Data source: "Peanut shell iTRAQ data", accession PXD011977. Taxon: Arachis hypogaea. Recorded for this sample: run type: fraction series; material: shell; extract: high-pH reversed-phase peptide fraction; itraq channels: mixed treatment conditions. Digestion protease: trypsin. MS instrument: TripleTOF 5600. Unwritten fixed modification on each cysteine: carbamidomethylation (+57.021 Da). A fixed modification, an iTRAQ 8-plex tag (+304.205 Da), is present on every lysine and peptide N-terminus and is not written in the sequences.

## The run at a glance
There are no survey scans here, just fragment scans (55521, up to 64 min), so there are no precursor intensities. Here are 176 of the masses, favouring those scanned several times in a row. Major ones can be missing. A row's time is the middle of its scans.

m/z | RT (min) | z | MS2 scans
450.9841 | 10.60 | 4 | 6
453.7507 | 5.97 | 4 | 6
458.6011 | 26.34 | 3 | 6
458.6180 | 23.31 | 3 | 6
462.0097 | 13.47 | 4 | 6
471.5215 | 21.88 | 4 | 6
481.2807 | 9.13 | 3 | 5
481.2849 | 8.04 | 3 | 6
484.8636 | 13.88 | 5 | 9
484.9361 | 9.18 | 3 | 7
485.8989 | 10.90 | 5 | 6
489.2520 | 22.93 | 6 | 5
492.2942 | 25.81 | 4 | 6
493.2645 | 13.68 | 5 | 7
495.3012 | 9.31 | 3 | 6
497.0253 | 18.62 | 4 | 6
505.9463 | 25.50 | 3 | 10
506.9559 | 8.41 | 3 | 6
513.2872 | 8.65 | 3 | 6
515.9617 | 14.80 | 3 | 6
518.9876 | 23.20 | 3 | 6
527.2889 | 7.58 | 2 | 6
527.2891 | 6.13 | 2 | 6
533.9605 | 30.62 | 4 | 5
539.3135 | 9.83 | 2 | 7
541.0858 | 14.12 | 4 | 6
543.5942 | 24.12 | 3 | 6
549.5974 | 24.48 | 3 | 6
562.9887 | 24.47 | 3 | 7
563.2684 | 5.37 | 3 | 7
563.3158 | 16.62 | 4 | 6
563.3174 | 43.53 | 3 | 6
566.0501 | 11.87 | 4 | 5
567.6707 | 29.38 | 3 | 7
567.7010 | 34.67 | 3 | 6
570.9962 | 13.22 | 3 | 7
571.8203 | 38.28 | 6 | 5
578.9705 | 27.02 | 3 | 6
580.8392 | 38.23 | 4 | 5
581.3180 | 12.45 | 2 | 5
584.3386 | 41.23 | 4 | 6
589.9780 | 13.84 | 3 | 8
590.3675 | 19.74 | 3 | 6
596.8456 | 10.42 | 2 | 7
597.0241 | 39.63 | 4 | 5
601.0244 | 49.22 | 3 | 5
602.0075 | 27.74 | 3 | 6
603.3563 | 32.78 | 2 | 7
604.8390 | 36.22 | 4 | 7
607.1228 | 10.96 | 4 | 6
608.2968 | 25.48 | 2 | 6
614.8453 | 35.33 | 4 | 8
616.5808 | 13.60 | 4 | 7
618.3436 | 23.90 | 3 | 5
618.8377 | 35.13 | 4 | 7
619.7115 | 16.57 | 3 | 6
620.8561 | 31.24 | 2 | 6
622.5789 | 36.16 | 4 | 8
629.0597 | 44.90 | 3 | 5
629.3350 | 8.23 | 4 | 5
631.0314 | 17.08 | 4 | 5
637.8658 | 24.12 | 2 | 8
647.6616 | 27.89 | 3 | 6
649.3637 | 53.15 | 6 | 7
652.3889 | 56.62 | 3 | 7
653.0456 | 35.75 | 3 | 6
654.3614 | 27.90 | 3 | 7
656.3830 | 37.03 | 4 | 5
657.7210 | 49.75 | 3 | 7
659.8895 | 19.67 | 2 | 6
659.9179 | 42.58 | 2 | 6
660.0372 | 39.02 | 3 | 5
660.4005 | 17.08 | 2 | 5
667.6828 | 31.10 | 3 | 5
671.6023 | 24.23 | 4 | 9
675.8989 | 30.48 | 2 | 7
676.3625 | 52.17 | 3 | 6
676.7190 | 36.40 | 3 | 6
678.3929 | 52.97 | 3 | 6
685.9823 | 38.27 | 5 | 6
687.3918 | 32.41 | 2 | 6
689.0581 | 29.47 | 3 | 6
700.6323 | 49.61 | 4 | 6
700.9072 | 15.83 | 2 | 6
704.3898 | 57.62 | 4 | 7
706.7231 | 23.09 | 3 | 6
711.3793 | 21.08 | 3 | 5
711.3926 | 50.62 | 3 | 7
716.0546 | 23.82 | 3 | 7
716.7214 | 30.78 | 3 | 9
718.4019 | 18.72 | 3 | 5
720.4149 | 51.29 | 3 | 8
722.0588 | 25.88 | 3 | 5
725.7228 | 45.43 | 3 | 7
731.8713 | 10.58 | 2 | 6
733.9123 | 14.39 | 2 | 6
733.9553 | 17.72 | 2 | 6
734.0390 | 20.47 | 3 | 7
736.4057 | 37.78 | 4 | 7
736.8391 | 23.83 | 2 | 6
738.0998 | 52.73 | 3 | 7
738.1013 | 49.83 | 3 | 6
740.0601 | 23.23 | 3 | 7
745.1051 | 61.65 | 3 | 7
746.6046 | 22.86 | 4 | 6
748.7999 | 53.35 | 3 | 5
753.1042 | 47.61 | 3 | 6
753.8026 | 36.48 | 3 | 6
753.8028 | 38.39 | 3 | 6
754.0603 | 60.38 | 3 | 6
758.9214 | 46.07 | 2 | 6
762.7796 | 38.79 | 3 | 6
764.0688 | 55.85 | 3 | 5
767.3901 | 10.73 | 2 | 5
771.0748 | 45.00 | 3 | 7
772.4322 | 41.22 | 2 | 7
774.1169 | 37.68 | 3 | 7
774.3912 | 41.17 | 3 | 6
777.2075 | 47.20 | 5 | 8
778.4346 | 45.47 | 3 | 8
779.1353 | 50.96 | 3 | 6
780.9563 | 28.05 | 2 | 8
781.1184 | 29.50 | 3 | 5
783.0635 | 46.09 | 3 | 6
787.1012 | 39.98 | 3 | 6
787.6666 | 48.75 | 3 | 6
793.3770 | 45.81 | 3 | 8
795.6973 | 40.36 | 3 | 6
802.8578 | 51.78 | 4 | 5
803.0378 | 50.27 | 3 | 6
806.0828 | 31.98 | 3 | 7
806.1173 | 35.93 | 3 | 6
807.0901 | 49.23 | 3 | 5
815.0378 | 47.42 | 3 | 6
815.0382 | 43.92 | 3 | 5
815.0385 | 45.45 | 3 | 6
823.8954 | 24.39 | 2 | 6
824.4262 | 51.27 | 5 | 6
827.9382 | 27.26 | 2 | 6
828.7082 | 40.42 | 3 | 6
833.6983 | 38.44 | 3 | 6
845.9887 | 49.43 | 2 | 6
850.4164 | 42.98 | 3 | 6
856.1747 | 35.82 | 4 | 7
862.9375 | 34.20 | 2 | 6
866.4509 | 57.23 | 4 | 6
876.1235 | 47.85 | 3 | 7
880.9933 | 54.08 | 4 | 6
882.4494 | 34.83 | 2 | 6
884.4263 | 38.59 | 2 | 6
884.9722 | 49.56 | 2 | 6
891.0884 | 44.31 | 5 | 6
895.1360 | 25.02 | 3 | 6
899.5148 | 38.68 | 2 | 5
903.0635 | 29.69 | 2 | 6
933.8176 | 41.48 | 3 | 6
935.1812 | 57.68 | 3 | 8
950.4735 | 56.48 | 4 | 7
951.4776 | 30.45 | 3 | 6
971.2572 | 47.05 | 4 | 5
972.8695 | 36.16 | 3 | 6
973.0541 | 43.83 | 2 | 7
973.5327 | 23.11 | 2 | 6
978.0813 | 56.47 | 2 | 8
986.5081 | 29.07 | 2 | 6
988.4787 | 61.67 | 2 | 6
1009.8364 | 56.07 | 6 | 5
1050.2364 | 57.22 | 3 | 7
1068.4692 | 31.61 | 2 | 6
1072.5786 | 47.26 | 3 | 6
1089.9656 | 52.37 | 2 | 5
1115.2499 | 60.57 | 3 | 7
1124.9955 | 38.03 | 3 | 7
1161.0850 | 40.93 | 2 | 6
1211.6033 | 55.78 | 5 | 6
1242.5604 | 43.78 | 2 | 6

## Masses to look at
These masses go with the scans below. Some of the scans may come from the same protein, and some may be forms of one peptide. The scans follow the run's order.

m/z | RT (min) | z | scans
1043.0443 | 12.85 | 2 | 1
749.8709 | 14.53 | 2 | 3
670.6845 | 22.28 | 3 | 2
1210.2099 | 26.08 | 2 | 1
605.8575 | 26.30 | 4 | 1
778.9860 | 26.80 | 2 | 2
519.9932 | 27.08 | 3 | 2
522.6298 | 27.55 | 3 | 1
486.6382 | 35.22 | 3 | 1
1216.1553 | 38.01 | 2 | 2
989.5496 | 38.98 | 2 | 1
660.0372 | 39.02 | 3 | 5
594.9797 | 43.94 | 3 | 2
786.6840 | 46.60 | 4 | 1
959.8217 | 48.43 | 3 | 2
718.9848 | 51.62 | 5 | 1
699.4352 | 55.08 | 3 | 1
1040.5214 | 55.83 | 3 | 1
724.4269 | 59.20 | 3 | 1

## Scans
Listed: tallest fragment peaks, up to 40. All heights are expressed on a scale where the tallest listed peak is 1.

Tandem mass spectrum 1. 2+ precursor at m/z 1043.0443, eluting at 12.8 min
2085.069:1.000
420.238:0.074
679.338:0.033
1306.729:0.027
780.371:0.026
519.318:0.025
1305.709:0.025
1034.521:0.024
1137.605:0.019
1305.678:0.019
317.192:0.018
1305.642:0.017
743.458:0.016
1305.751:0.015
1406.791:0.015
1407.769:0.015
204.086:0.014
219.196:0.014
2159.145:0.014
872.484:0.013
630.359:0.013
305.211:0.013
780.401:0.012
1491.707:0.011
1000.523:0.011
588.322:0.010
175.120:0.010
Likeliest peptide: DVCTPAHQELALEAAR
ID confidence: 99%
From: Fibronectin type III-like domain-containing protein (Ahy_B04g070162, A0A444ZFA5)
Explained peaks: 175.12 [y1 +R], 317.19 [y3 +AA], 630.36 [y6 +ALE], 872.48 [y8 +EL], 1000.52 [y9 +Q], 1137.61 [y10 +H], 1305.68 [y12 +PA], 420.24 [b1 +D], 519.32 [b2 +V], 679.34 [b3 +C], 780.40 [b4 +T], 1034.52 [prec-NH3^2], 2085.07 [prec], 305.21 [whole tag]

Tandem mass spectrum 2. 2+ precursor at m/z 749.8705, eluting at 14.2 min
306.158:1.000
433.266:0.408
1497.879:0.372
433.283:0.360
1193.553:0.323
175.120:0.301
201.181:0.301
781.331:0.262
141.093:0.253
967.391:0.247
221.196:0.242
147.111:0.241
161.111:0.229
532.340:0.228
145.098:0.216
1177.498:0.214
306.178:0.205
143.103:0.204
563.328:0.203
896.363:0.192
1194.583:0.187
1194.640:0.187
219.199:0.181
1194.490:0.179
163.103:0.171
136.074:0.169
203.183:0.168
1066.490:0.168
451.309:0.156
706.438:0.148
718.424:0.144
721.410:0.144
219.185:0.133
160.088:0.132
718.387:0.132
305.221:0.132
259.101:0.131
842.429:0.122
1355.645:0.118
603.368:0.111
Likeliest peptide: QVADAMSADMR
ID confidence: 99%
From: Phosphotransferase (Ahy_B06g079825, A0A444YG84)
Explained peaks: 175.12 [y1 +R], 306.16 [y2 +M], 781.33 [y7], 896.36 [y8 +D], 967.39 [y9 +A], 433.27 [b1 +Q], 532.34 [b2 +V], 603.37 [b3 +A]

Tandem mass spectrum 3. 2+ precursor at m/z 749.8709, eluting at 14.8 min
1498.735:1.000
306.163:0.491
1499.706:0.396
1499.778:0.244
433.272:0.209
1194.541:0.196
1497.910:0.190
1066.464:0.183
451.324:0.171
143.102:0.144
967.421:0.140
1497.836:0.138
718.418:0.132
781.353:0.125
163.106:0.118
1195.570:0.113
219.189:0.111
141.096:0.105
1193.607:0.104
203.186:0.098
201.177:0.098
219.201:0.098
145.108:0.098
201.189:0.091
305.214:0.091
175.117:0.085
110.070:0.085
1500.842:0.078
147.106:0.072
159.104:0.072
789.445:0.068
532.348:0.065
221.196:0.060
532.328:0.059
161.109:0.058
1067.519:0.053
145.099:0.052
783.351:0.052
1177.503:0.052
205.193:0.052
The same precursor as scan 2. The peaks in common include that scan's b1, b2, y1 and y2.
Likeliest peptide: QVADAMSADMR
ID confidence: 99%
From: Phosphotransferase (Ahy_B06g079825, A0A444YG84)
Explained peaks: 175.12 [y1 +R], 306.16 [y2 +M], 1066.46 [y10], 433.27 [b1 +Q], 532.35 [b2 +V], 718.42 [b4 +AD], 789.45 [b5 +A], 1498.74 [prec], 305.21 [whole tag]

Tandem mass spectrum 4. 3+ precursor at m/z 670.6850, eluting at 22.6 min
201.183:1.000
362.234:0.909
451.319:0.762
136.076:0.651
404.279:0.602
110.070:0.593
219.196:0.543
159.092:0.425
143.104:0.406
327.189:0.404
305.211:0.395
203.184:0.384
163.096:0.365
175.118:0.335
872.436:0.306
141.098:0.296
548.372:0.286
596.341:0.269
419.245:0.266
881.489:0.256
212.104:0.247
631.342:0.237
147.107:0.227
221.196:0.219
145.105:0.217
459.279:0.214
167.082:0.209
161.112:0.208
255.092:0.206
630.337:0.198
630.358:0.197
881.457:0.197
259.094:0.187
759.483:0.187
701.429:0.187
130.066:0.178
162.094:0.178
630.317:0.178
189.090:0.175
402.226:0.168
Likeliest peptide: GPHGLDWANQPNPFR
ID confidence: 99%
From: Nitroreductase domain-containing protein (Ahy_A02g006358, A0A445EA09)
Explained peaks: 175.12 [y1 +R], 419.25 [y3 +PF], 630.34 [y5 +PN], 872.44 [y7 +NQ], 362.23 [b1 +G], 459.28 [b2 +P], 596.34 [b3 +H], 327.19 [b4^2 +G], 881.49 [b6 +LD], 110.07 [immonium H], 159.09 [immonium W], 305.21 [whole tag]

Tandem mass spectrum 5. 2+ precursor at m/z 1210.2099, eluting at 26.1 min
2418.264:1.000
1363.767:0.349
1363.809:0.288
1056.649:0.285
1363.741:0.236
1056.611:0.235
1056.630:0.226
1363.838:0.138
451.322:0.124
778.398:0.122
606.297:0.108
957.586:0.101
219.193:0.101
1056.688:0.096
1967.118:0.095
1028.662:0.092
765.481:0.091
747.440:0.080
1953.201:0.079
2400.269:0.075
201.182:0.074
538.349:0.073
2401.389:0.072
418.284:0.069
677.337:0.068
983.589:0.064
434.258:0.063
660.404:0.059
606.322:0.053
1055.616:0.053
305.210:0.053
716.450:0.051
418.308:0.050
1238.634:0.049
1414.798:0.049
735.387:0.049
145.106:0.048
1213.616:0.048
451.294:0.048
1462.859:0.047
Likeliest peptide: LQNSPLVPPSTLGSVSSK
ID confidence: 90%
From: Alpha/beta hydrolase fold-3 domain-containing protein (Ahy_B05g078591, A0A444Z7H0)
Explained peaks: 451.32 [y1 +K], 538.35 [y2 +S], 1363.77 [y11], 1462.86 [y12 +V], 418.31 [b1 +L], 660.40 [b3 +QN], 747.44 [b4 +S], 957.59 [b6 +PL], 1056.63 [b7 +V]

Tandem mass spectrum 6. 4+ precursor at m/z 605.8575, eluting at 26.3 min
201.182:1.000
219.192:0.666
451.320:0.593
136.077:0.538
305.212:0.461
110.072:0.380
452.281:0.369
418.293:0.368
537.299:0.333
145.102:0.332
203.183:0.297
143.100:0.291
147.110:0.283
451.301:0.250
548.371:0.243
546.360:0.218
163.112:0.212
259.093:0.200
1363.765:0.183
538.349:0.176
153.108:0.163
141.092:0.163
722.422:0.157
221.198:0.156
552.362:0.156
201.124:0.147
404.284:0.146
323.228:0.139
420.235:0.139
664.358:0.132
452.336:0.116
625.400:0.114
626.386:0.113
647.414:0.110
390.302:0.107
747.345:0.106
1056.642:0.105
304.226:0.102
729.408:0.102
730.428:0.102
Likeliest peptide: LQNSPLVPPSTLGSVSSK isolated at M+1
ID confidence: 70%
From: Alpha/beta hydrolase fold-3 domain-containing protein (Ahy_B05g078591, A0A444Z7H0), if the peptide is right
Explained peaks: 451.32 [y1 +K], 538.35 [y2 +S], 1363.77 [y11], 418.29 [b1 +L], 546.36 [b2 +Q], 1056.64 [b7], 729.41 [b4-H2O], 390.30 [a1], 305.21 [whole tag]

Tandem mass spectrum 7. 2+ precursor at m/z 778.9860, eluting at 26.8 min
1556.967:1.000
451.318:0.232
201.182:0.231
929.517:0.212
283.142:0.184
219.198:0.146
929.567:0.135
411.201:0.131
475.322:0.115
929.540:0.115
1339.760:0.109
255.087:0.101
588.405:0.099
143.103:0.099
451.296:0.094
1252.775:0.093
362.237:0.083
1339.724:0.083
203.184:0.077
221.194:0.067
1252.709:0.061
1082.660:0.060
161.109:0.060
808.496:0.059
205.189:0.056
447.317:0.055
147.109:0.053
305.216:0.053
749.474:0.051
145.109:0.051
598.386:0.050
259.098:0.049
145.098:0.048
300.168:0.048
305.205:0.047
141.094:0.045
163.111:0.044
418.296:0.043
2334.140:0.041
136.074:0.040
Likeliest peptide: GIIGYALNK
ID confidence: 99%
From: DUF538 family protein (Ahy_A02g005887, A0A445E869)
Explained peaks: 451.32 [y1 +K], 749.47 [y4 +ALN], 1082.66 [y7 +IGY], 598.39 [y8^2 +I], 362.24 [b1 +G], 475.32 [b2 +I], 588.41 [b3 +I], 808.50 [b5 +GY], 447.32 [a2], 1556.97 [prec], 136.07 [immonium Y], 305.22 [whole tag]

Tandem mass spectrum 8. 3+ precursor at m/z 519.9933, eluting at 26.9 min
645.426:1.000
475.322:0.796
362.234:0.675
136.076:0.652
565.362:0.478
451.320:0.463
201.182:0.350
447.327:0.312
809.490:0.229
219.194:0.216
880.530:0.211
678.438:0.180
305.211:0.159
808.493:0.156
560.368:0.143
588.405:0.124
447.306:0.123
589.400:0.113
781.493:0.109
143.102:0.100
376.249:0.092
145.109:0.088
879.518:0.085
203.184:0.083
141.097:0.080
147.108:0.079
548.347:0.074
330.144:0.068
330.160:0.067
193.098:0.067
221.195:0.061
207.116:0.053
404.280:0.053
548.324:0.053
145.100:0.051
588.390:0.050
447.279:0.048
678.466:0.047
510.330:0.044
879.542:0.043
Likeliest peptide: GIIGYALNK isolated at M+1
ID confidence: 99%
From: DUF538 family protein (Ahy_A02g005887, A0A445E869)
Explained peaks: 451.32 [y1 +K], 565.36 [y2 +N], 678.44 [y3 +L], 362.23 [b1 +G], 475.32 [b2 +I], 588.41 [b3 +I], 645.43 [b4 +G], 808.49 [b5 +Y], 879.52 [b6 +A], 548.32 [y2-NH3], 447.33 [a2], 136.08 [immonium Y], 305.21 [whole tag], 809.49 [b5+i]

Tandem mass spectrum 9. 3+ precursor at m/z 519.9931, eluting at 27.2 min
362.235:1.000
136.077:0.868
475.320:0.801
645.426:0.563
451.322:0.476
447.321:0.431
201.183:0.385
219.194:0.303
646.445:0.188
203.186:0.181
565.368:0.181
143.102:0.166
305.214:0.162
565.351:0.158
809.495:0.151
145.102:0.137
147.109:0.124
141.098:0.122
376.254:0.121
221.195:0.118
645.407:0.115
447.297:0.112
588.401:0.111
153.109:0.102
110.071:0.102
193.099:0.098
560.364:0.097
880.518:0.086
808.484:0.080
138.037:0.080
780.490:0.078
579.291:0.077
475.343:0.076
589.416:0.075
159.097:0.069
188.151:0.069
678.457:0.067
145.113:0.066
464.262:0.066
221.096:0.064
Likeliest peptide: GIIGYALNK isolated at M+1
ID confidence: 99%
From: DUF538 family protein (Ahy_A02g005887, A0A445E869)
Explained peaks: 451.32 [y1 +K], 565.37 [y2 +N], 678.46 [y3 +L], 362.24 [b1 +G], 475.32 [b2 +I], 588.40 [b3 +I], 645.43 [b4 +G], 808.48 [b5 +Y], 447.32 [a2], 780.49 [a5], 136.08 [immonium Y], 305.21 [whole tag]

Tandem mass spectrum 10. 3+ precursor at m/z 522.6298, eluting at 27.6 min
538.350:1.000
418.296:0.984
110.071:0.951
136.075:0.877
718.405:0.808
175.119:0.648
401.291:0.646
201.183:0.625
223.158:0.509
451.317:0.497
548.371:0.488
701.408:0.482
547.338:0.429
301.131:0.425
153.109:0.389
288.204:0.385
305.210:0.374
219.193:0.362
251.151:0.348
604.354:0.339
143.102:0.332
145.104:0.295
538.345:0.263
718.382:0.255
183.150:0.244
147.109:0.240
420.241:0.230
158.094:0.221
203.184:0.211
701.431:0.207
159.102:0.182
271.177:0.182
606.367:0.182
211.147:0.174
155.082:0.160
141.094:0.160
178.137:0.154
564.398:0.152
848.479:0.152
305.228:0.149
Likeliest peptide: LEGNFYHILR
ID confidence: 99%
From: Bacterial surface antigen (D15) domain-containing protein (Ahy_B10g102509, A0A444X284)
Explained peaks: 175.12 [y1 +R], 288.20 [y2 +L], 401.29 [y3 +I], 538.35 [y4 +H], 701.41 [y5 +Y], 848.48 [y6 +F], 418.30 [b1 +L], 547.34 [b2 +E], 604.35 [b3 +G], 718.41 [b4 +N], 158.09 [y1-NH3], 271.18 [y2-NH3], 251.15 [int(HI)], 301.13 [int(YH)], 110.07 [immonium H], 136.08 [immonium Y]

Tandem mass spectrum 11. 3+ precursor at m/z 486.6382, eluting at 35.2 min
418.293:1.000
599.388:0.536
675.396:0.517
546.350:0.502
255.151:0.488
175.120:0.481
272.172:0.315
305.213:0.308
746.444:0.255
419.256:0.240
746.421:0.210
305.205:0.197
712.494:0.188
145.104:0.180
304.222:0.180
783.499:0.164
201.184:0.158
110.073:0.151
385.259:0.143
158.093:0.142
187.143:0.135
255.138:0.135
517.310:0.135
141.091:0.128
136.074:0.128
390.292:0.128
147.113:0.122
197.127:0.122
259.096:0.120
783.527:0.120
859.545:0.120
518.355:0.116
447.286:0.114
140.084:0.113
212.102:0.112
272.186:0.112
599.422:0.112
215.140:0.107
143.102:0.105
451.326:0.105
Likeliest peptide: LQEAILTIPR
ID confidence: 99%
From: Golgin candidate 6 (Ahy_B05g074471, A0A444YYY1)
Explained peaks: 175.12 [y1 +R], 272.17 [y2 +P], 385.26 [y3 +I], 599.39 [y5 +LT], 783.50 [y7 +AI], 418.29 [b1 +L], 546.35 [b2 +Q], 675.40 [b3 +E], 746.44 [b4 +A], 158.09 [y1-NH3], 518.36 [a2], 187.14 [int(LT-CO)], 197.13 [int(LT-H2O)], 215.14 [int(LT)], 305.21 [whole tag]

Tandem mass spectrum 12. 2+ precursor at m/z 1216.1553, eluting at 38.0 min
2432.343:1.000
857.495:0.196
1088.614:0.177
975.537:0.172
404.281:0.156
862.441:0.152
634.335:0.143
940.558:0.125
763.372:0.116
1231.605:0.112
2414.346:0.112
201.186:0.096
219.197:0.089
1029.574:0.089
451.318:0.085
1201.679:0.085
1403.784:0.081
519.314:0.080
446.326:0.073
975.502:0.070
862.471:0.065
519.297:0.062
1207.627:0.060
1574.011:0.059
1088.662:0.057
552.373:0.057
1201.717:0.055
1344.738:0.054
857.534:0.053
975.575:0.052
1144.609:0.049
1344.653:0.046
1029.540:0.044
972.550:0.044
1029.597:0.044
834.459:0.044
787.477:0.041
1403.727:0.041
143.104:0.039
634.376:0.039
Likeliest peptide: VN[Deamidated]DEVLLLSDGNGTFTK
ID confidence: 99%
From: Glutaredoxin-dependent peroxiredoxin (Ahy_B03g062420, A0A444ZU75)
Explained peaks: 451.32 [y1 +K], 552.37 [y2 +T], 857.50 [y5 +GTF], 404.28 [b1 +V], 519.31 [b2 +N[Deamidated]], 634.34 [b3 +D], 763.37 [b4 +E], 862.44 [b5 +V], 975.54 [b6 +L], 1088.61 [b7 +L], 1201.72 [b8 +L], 1403.78 [b10 +SD], 1207.63 [prec-NH3^2]

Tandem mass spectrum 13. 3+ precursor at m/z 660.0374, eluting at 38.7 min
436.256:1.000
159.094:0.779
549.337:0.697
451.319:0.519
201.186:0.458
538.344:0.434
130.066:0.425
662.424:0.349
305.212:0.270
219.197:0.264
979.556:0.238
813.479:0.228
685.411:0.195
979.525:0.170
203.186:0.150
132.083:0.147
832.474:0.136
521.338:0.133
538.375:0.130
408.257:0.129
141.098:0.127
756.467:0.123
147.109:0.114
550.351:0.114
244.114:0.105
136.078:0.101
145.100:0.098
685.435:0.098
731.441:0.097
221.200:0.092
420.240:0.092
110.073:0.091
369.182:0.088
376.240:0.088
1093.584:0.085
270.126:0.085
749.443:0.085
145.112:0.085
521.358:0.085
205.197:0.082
Likeliest peptide: MIISTEWGAFSK
ID confidence: 99%
From: Phosphotransferase (Ahy_B06g079825, A0A444YG84)
Explained peaks: 451.32 [y1 +K], 538.34 [y2 +S], 685.41 [y3 +F], 756.47 [y4 +A], 813.48 [y5 +G], 436.26 [b1 +M], 549.34 [b2 +I], 662.42 [b3 +I], 749.44 [b4 +S], 979.56 [b6 +TE], 731.44 [b4-H2O], 832.47 [b5-H2O], 408.26 [a1], 521.34 [a2], 159.09 [immonium W], 305.21 [whole tag]

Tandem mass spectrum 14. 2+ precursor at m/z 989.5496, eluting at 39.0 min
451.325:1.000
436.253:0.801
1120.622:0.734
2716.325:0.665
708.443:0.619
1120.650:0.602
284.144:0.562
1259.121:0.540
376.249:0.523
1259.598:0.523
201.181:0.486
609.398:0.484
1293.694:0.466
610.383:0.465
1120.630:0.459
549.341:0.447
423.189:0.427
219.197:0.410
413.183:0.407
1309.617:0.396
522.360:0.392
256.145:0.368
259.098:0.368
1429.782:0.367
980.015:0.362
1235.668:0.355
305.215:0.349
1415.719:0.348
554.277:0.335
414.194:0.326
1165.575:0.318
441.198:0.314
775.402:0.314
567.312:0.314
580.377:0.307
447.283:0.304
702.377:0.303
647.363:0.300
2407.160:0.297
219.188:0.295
Same neutral mass as scan 13, in a different charge state and at about the same time. Shared peaks include scan 13's b1, b2 and y1.
Likeliest peptide: MIISTEWGAFSK
ID confidence: 90%
From: Phosphotransferase (Ahy_B06g079825, A0A444YG84)
Explained peaks: 451.33 [y1 +K], 1429.78 [y10], 436.25 [b1 +M], 549.34 [b2 +I], 1293.69 [b9], 305.22 [whole tag]

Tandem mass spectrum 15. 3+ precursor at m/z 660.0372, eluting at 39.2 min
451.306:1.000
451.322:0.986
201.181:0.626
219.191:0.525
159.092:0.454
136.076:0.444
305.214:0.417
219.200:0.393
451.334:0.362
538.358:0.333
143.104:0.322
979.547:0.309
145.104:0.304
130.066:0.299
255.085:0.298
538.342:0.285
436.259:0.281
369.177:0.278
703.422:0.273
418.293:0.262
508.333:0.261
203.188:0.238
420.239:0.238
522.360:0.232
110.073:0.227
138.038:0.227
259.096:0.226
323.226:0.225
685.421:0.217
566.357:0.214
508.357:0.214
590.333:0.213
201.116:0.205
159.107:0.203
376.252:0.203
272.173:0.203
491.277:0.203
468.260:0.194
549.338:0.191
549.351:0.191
Same precursor as scan 13 and at about the same time. The peaks in common include scan 13's b1, b2, b6, y1, y2 and y3.
Likeliest peptide: MIISTEWGAFSK
ID confidence: 99%
From: Phosphotransferase (Ahy_B06g079825, A0A444YG84)
Explained peaks: 451.32 [y1 +K], 538.36 [y2 +S], 685.42 [y3 +F], 436.26 [b1 +M], 549.34 [b2 +I], 979.55 [b6], 491.28 [y6-H2O^2], 159.09 [immonium W], 305.21 [whole tag]

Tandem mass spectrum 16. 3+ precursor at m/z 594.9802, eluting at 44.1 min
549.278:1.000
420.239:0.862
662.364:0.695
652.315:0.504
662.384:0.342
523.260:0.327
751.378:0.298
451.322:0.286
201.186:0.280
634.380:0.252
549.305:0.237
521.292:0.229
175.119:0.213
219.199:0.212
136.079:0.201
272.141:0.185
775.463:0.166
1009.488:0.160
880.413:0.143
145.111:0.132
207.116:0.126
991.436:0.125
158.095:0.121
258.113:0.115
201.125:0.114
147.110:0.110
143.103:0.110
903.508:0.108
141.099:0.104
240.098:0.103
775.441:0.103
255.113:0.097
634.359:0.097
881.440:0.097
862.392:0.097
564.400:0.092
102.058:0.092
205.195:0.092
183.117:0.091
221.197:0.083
Likeliest peptide: DELIQEVESFNR
ID confidence: 99%
From: Protein-lysine N-methyltransferase Ahy_B04g071885 (Ahy_B04g071885, A0A444ZLW1)
Explained peaks: 175.12 [y1 +R], 523.26 [y4 +SFN], 652.32 [y5 +E], 751.38 [y6 +V], 880.41 [y7 +E], 420.24 [b1 +D], 549.28 [b2 +E], 662.36 [b3 +L], 775.44 [b4 +I], 903.51 [b5 +Q], 158.10 [y1-NH3], 862.39 [y7-H2O], 991.44 [y8-NH3], 521.29 [a2], 634.38 [a3]

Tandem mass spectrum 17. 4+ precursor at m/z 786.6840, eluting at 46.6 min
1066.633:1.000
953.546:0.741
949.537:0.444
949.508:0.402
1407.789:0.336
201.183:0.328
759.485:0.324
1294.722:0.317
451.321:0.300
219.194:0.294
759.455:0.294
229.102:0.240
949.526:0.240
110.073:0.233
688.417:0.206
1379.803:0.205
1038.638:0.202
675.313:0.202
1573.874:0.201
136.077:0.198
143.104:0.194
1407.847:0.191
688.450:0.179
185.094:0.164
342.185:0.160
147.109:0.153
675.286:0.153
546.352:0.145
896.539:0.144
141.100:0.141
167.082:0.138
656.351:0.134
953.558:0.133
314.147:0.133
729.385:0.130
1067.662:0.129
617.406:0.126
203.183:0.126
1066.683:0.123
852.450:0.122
Likeliest peptide: AGLAAAHGLPMIPSFVEDLPTGNEK
ID confidence: 90%
From: Phosphotransferase (Ahy_B06g079825, A0A444YG84)
Explained peaks: 451.32 [y1 +K], 949.53 [y6], 546.35 [b3 +AGL], 688.42 [b5 +AA], 759.46 [b6 +A], 896.54 [b7 +H], 953.55 [b8 +G], 1066.63 [b9 +L], 1294.72 [b11 +PM], 1407.79 [b12 +I], 1573.87 [b14-H2O], 1038.64 [a9], 1379.80 [a12], 229.10 [int(PM)], 342.19 [int(LPM)], 110.07 [immonium H]

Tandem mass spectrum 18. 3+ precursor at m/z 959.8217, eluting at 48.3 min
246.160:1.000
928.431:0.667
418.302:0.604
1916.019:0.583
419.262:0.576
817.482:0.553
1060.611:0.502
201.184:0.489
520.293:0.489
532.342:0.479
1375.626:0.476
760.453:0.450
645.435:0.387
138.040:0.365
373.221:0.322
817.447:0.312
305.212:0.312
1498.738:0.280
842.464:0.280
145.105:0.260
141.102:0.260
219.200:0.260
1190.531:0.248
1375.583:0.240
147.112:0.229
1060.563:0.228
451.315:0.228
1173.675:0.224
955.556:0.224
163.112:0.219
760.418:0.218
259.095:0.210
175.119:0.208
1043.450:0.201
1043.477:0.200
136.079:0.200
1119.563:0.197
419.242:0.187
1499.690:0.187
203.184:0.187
Likeliest peptide: no peptide assigned

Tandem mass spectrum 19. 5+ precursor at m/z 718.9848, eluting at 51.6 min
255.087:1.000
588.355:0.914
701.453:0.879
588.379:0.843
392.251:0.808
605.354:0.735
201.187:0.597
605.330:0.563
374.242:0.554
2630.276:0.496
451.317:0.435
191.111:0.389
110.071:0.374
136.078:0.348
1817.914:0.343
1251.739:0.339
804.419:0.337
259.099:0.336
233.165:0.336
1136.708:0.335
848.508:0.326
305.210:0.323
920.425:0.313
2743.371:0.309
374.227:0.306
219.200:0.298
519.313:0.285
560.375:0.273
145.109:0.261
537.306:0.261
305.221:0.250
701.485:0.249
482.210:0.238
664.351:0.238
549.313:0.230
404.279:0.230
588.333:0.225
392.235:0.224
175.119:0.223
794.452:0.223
Likeliest peptide: SPVIFIGTGEHMDEFEVFDVKPFVSR
ID confidence: 90%
From: Signal recognition particle 54 kDa protein (Ahy_B05g074560, A0A444YZJ2)
Explained peaks: 175.12 [y1 +R], 605.33 [y5], 1136.71 [y7 +VK], 1251.74 [y8 +D], 2630.28 [y20], 2743.37 [y21 +I], 392.25 [b1 +S], 588.36 [b3 +PV], 701.45 [b4 +I], 848.51 [b5 +F], 1817.91 [b14], 560.38 [a3], 374.24 [int(IFI)], 110.07 [immonium H]

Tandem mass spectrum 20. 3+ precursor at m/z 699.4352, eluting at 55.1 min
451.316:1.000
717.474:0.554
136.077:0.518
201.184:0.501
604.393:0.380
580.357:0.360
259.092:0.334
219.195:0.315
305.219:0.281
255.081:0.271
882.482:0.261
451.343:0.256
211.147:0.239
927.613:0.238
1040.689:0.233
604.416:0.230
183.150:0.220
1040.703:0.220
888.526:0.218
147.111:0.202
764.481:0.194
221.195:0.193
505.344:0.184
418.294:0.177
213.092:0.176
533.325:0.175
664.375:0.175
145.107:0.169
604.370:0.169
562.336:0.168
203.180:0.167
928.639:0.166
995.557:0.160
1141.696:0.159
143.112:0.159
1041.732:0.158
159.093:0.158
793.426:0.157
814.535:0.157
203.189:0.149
Likeliest peptide: TVVLPIIYEALEK
ID confidence: 99%
From: Serine/threonine protein phosphatase 2A regulatory subunit (Ahy_A06g028442, A0A445CR03)
Explained peaks: 451.32 [y1 +K], 580.36 [y2 +E], 764.48 [y4 +AL], 604.39 [b3 +TVV], 717.47 [b4 +L], 814.54 [b5 +P], 927.61 [b6 +I], 1040.70 [b7 +I], 136.08 [immonium Y]

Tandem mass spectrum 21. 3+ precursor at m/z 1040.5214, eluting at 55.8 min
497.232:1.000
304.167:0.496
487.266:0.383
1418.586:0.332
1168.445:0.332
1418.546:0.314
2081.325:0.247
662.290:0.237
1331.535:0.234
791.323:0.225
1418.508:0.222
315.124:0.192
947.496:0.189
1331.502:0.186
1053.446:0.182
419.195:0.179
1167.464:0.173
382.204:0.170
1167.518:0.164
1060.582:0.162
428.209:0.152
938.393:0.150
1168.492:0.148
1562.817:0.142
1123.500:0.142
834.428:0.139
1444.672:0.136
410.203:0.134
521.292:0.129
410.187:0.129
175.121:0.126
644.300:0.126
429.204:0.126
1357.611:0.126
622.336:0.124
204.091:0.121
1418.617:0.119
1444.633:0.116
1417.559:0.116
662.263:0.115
Likeliest peptide: TDTPDLLSSLNTLSSFYEENTPQSR
ID confidence: 90%
From: Conserved oligomeric Golgi complex subunit 6 (Ahy_Scaffold1g107273, A0A444WV24)
Explained peaks: 175.12 [y1 +R], 487.27 [y4 +PQS], 1123.50 [y9], 1357.61 [y11 +SF], 1444.63 [y12 +S], 521.29 [b2 +TD], 622.34 [b3 +T], 834.43 [b5 +PD], 947.50 [b6 +L], 1060.58 [b7 +L], 1562.82 [b12]

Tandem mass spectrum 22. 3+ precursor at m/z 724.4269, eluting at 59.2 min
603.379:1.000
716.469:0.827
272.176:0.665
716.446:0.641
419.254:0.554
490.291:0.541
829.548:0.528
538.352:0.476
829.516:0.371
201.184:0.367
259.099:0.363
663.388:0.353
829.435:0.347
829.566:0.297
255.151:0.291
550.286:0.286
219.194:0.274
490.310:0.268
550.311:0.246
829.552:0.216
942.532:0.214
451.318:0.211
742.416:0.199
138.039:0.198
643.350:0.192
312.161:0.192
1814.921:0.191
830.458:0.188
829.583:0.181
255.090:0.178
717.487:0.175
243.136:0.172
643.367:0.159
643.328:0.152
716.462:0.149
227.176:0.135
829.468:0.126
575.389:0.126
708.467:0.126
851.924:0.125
Likeliest peptide: GQLLLLESAISVIEEPR
ID confidence: 99%
From: Glycosyl transferase family 1 domain-containing protein (Ahy_A07g037369, A0A445CIJ0)
Explained peaks: 272.18 [y2 +PR], 643.35 [y5 +IEE], 742.42 [y6 +V], 829.44 [y7 +S], 942.53 [y8 +I], 490.29 [b2 +GQ], 603.38 [b3 +L], 716.46 [b4 +L], 829.55 [b5 +L], 575.39 [a3]

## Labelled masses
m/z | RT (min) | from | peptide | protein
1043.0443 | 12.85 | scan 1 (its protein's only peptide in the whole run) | DVCTPAHQELALEAAR | Fibronectin type III-like domain-containing protein (A0A444ZFA5) (rests on one peptide)
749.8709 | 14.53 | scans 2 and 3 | QVADAMSADMR | Phosphotransferase (A0A444YG84)
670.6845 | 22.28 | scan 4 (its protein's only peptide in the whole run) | GPHGLDWANQPNPFR | Nitroreductase domain-containing protein (A0A445EA09) (rests on one peptide)
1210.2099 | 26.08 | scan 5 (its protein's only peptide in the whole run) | LQNSPLVPPSTLGSVSSK | Alpha/beta hydrolase fold-3 domain-containing protein (A0A444Z7H0) (rests on one peptide)
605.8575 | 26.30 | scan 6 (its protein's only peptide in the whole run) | LQNSPLVPPSTLGSVSSK isolated at M+1 (uncertain) | Alpha/beta hydrolase fold-3 domain-containing protein (A0A444Z7H0), if the peptide is right (rests on one peptide)
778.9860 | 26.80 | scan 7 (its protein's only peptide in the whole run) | GIIGYALNK | DUF538 family protein (A0A445E869) (rests on one peptide)
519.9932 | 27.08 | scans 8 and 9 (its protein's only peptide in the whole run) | GIIGYALNK isolated at M+1 | DUF538 family protein (A0A445E869) (rests on one peptide)
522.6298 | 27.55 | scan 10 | LEGNFYHILR | Bacterial surface antigen (D15) domain-containing protein (A0A444X284)
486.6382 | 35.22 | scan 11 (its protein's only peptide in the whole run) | LQEAILTIPR | Golgin candidate 6 (A0A444YYY1) (rests on one peptide)
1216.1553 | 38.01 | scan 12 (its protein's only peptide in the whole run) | VN[Deamidated]DEVLLLSDGNGTFTK | Glutaredoxin-dependent peroxiredoxin (A0A444ZU75) (rests on one peptide)
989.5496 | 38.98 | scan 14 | MIISTEWGAFSK | Phosphotransferase (A0A444YG84)
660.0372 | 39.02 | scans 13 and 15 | MIISTEWGAFSK | Phosphotransferase (A0A444YG84)
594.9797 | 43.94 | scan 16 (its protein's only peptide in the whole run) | DELIQEVESFNR | Protein-lysine N-methyltransferase Ahy_B04g071885 (A0A444ZLW1) (rests on one peptide)
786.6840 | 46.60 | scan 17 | AGLAAAHGLPMIPSFVEDLPTGNEK | Phosphotransferase (A0A444YG84)
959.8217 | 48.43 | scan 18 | unassigned | -
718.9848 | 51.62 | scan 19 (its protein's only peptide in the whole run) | SPVIFIGTGEHMDEFEVFDVKPFVSR | Signal recognition particle 54 kDa protein (A0A444YZJ2) (rests on one peptide)
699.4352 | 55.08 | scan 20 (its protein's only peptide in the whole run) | TVVLPIIYEALEK | Serine/threonine protein phosphatase 2A regulatory subunit (A0A445CR03) (rests on one peptide)
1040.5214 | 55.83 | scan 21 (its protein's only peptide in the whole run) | TDTPDLLSSLNTLSSFYEENTPQSR | Conserved oligomeric Golgi complex subunit 6 (A0A444WV24) (rests on one peptide)
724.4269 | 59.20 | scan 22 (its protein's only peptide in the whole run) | GQLLLLESAISVIEEPR | Glycosyl transferase family 1 domain-containing protein (A0A445CIJ0) (rests on one peptide)

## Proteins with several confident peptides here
- Scans 2, 3, 13, 14, 15 and 17: 3 peptides of Phosphotransferase (Ahy_B06g079825, A0A444YG84). These scans cover residues 59-94 and 279-290 of its 608 residues.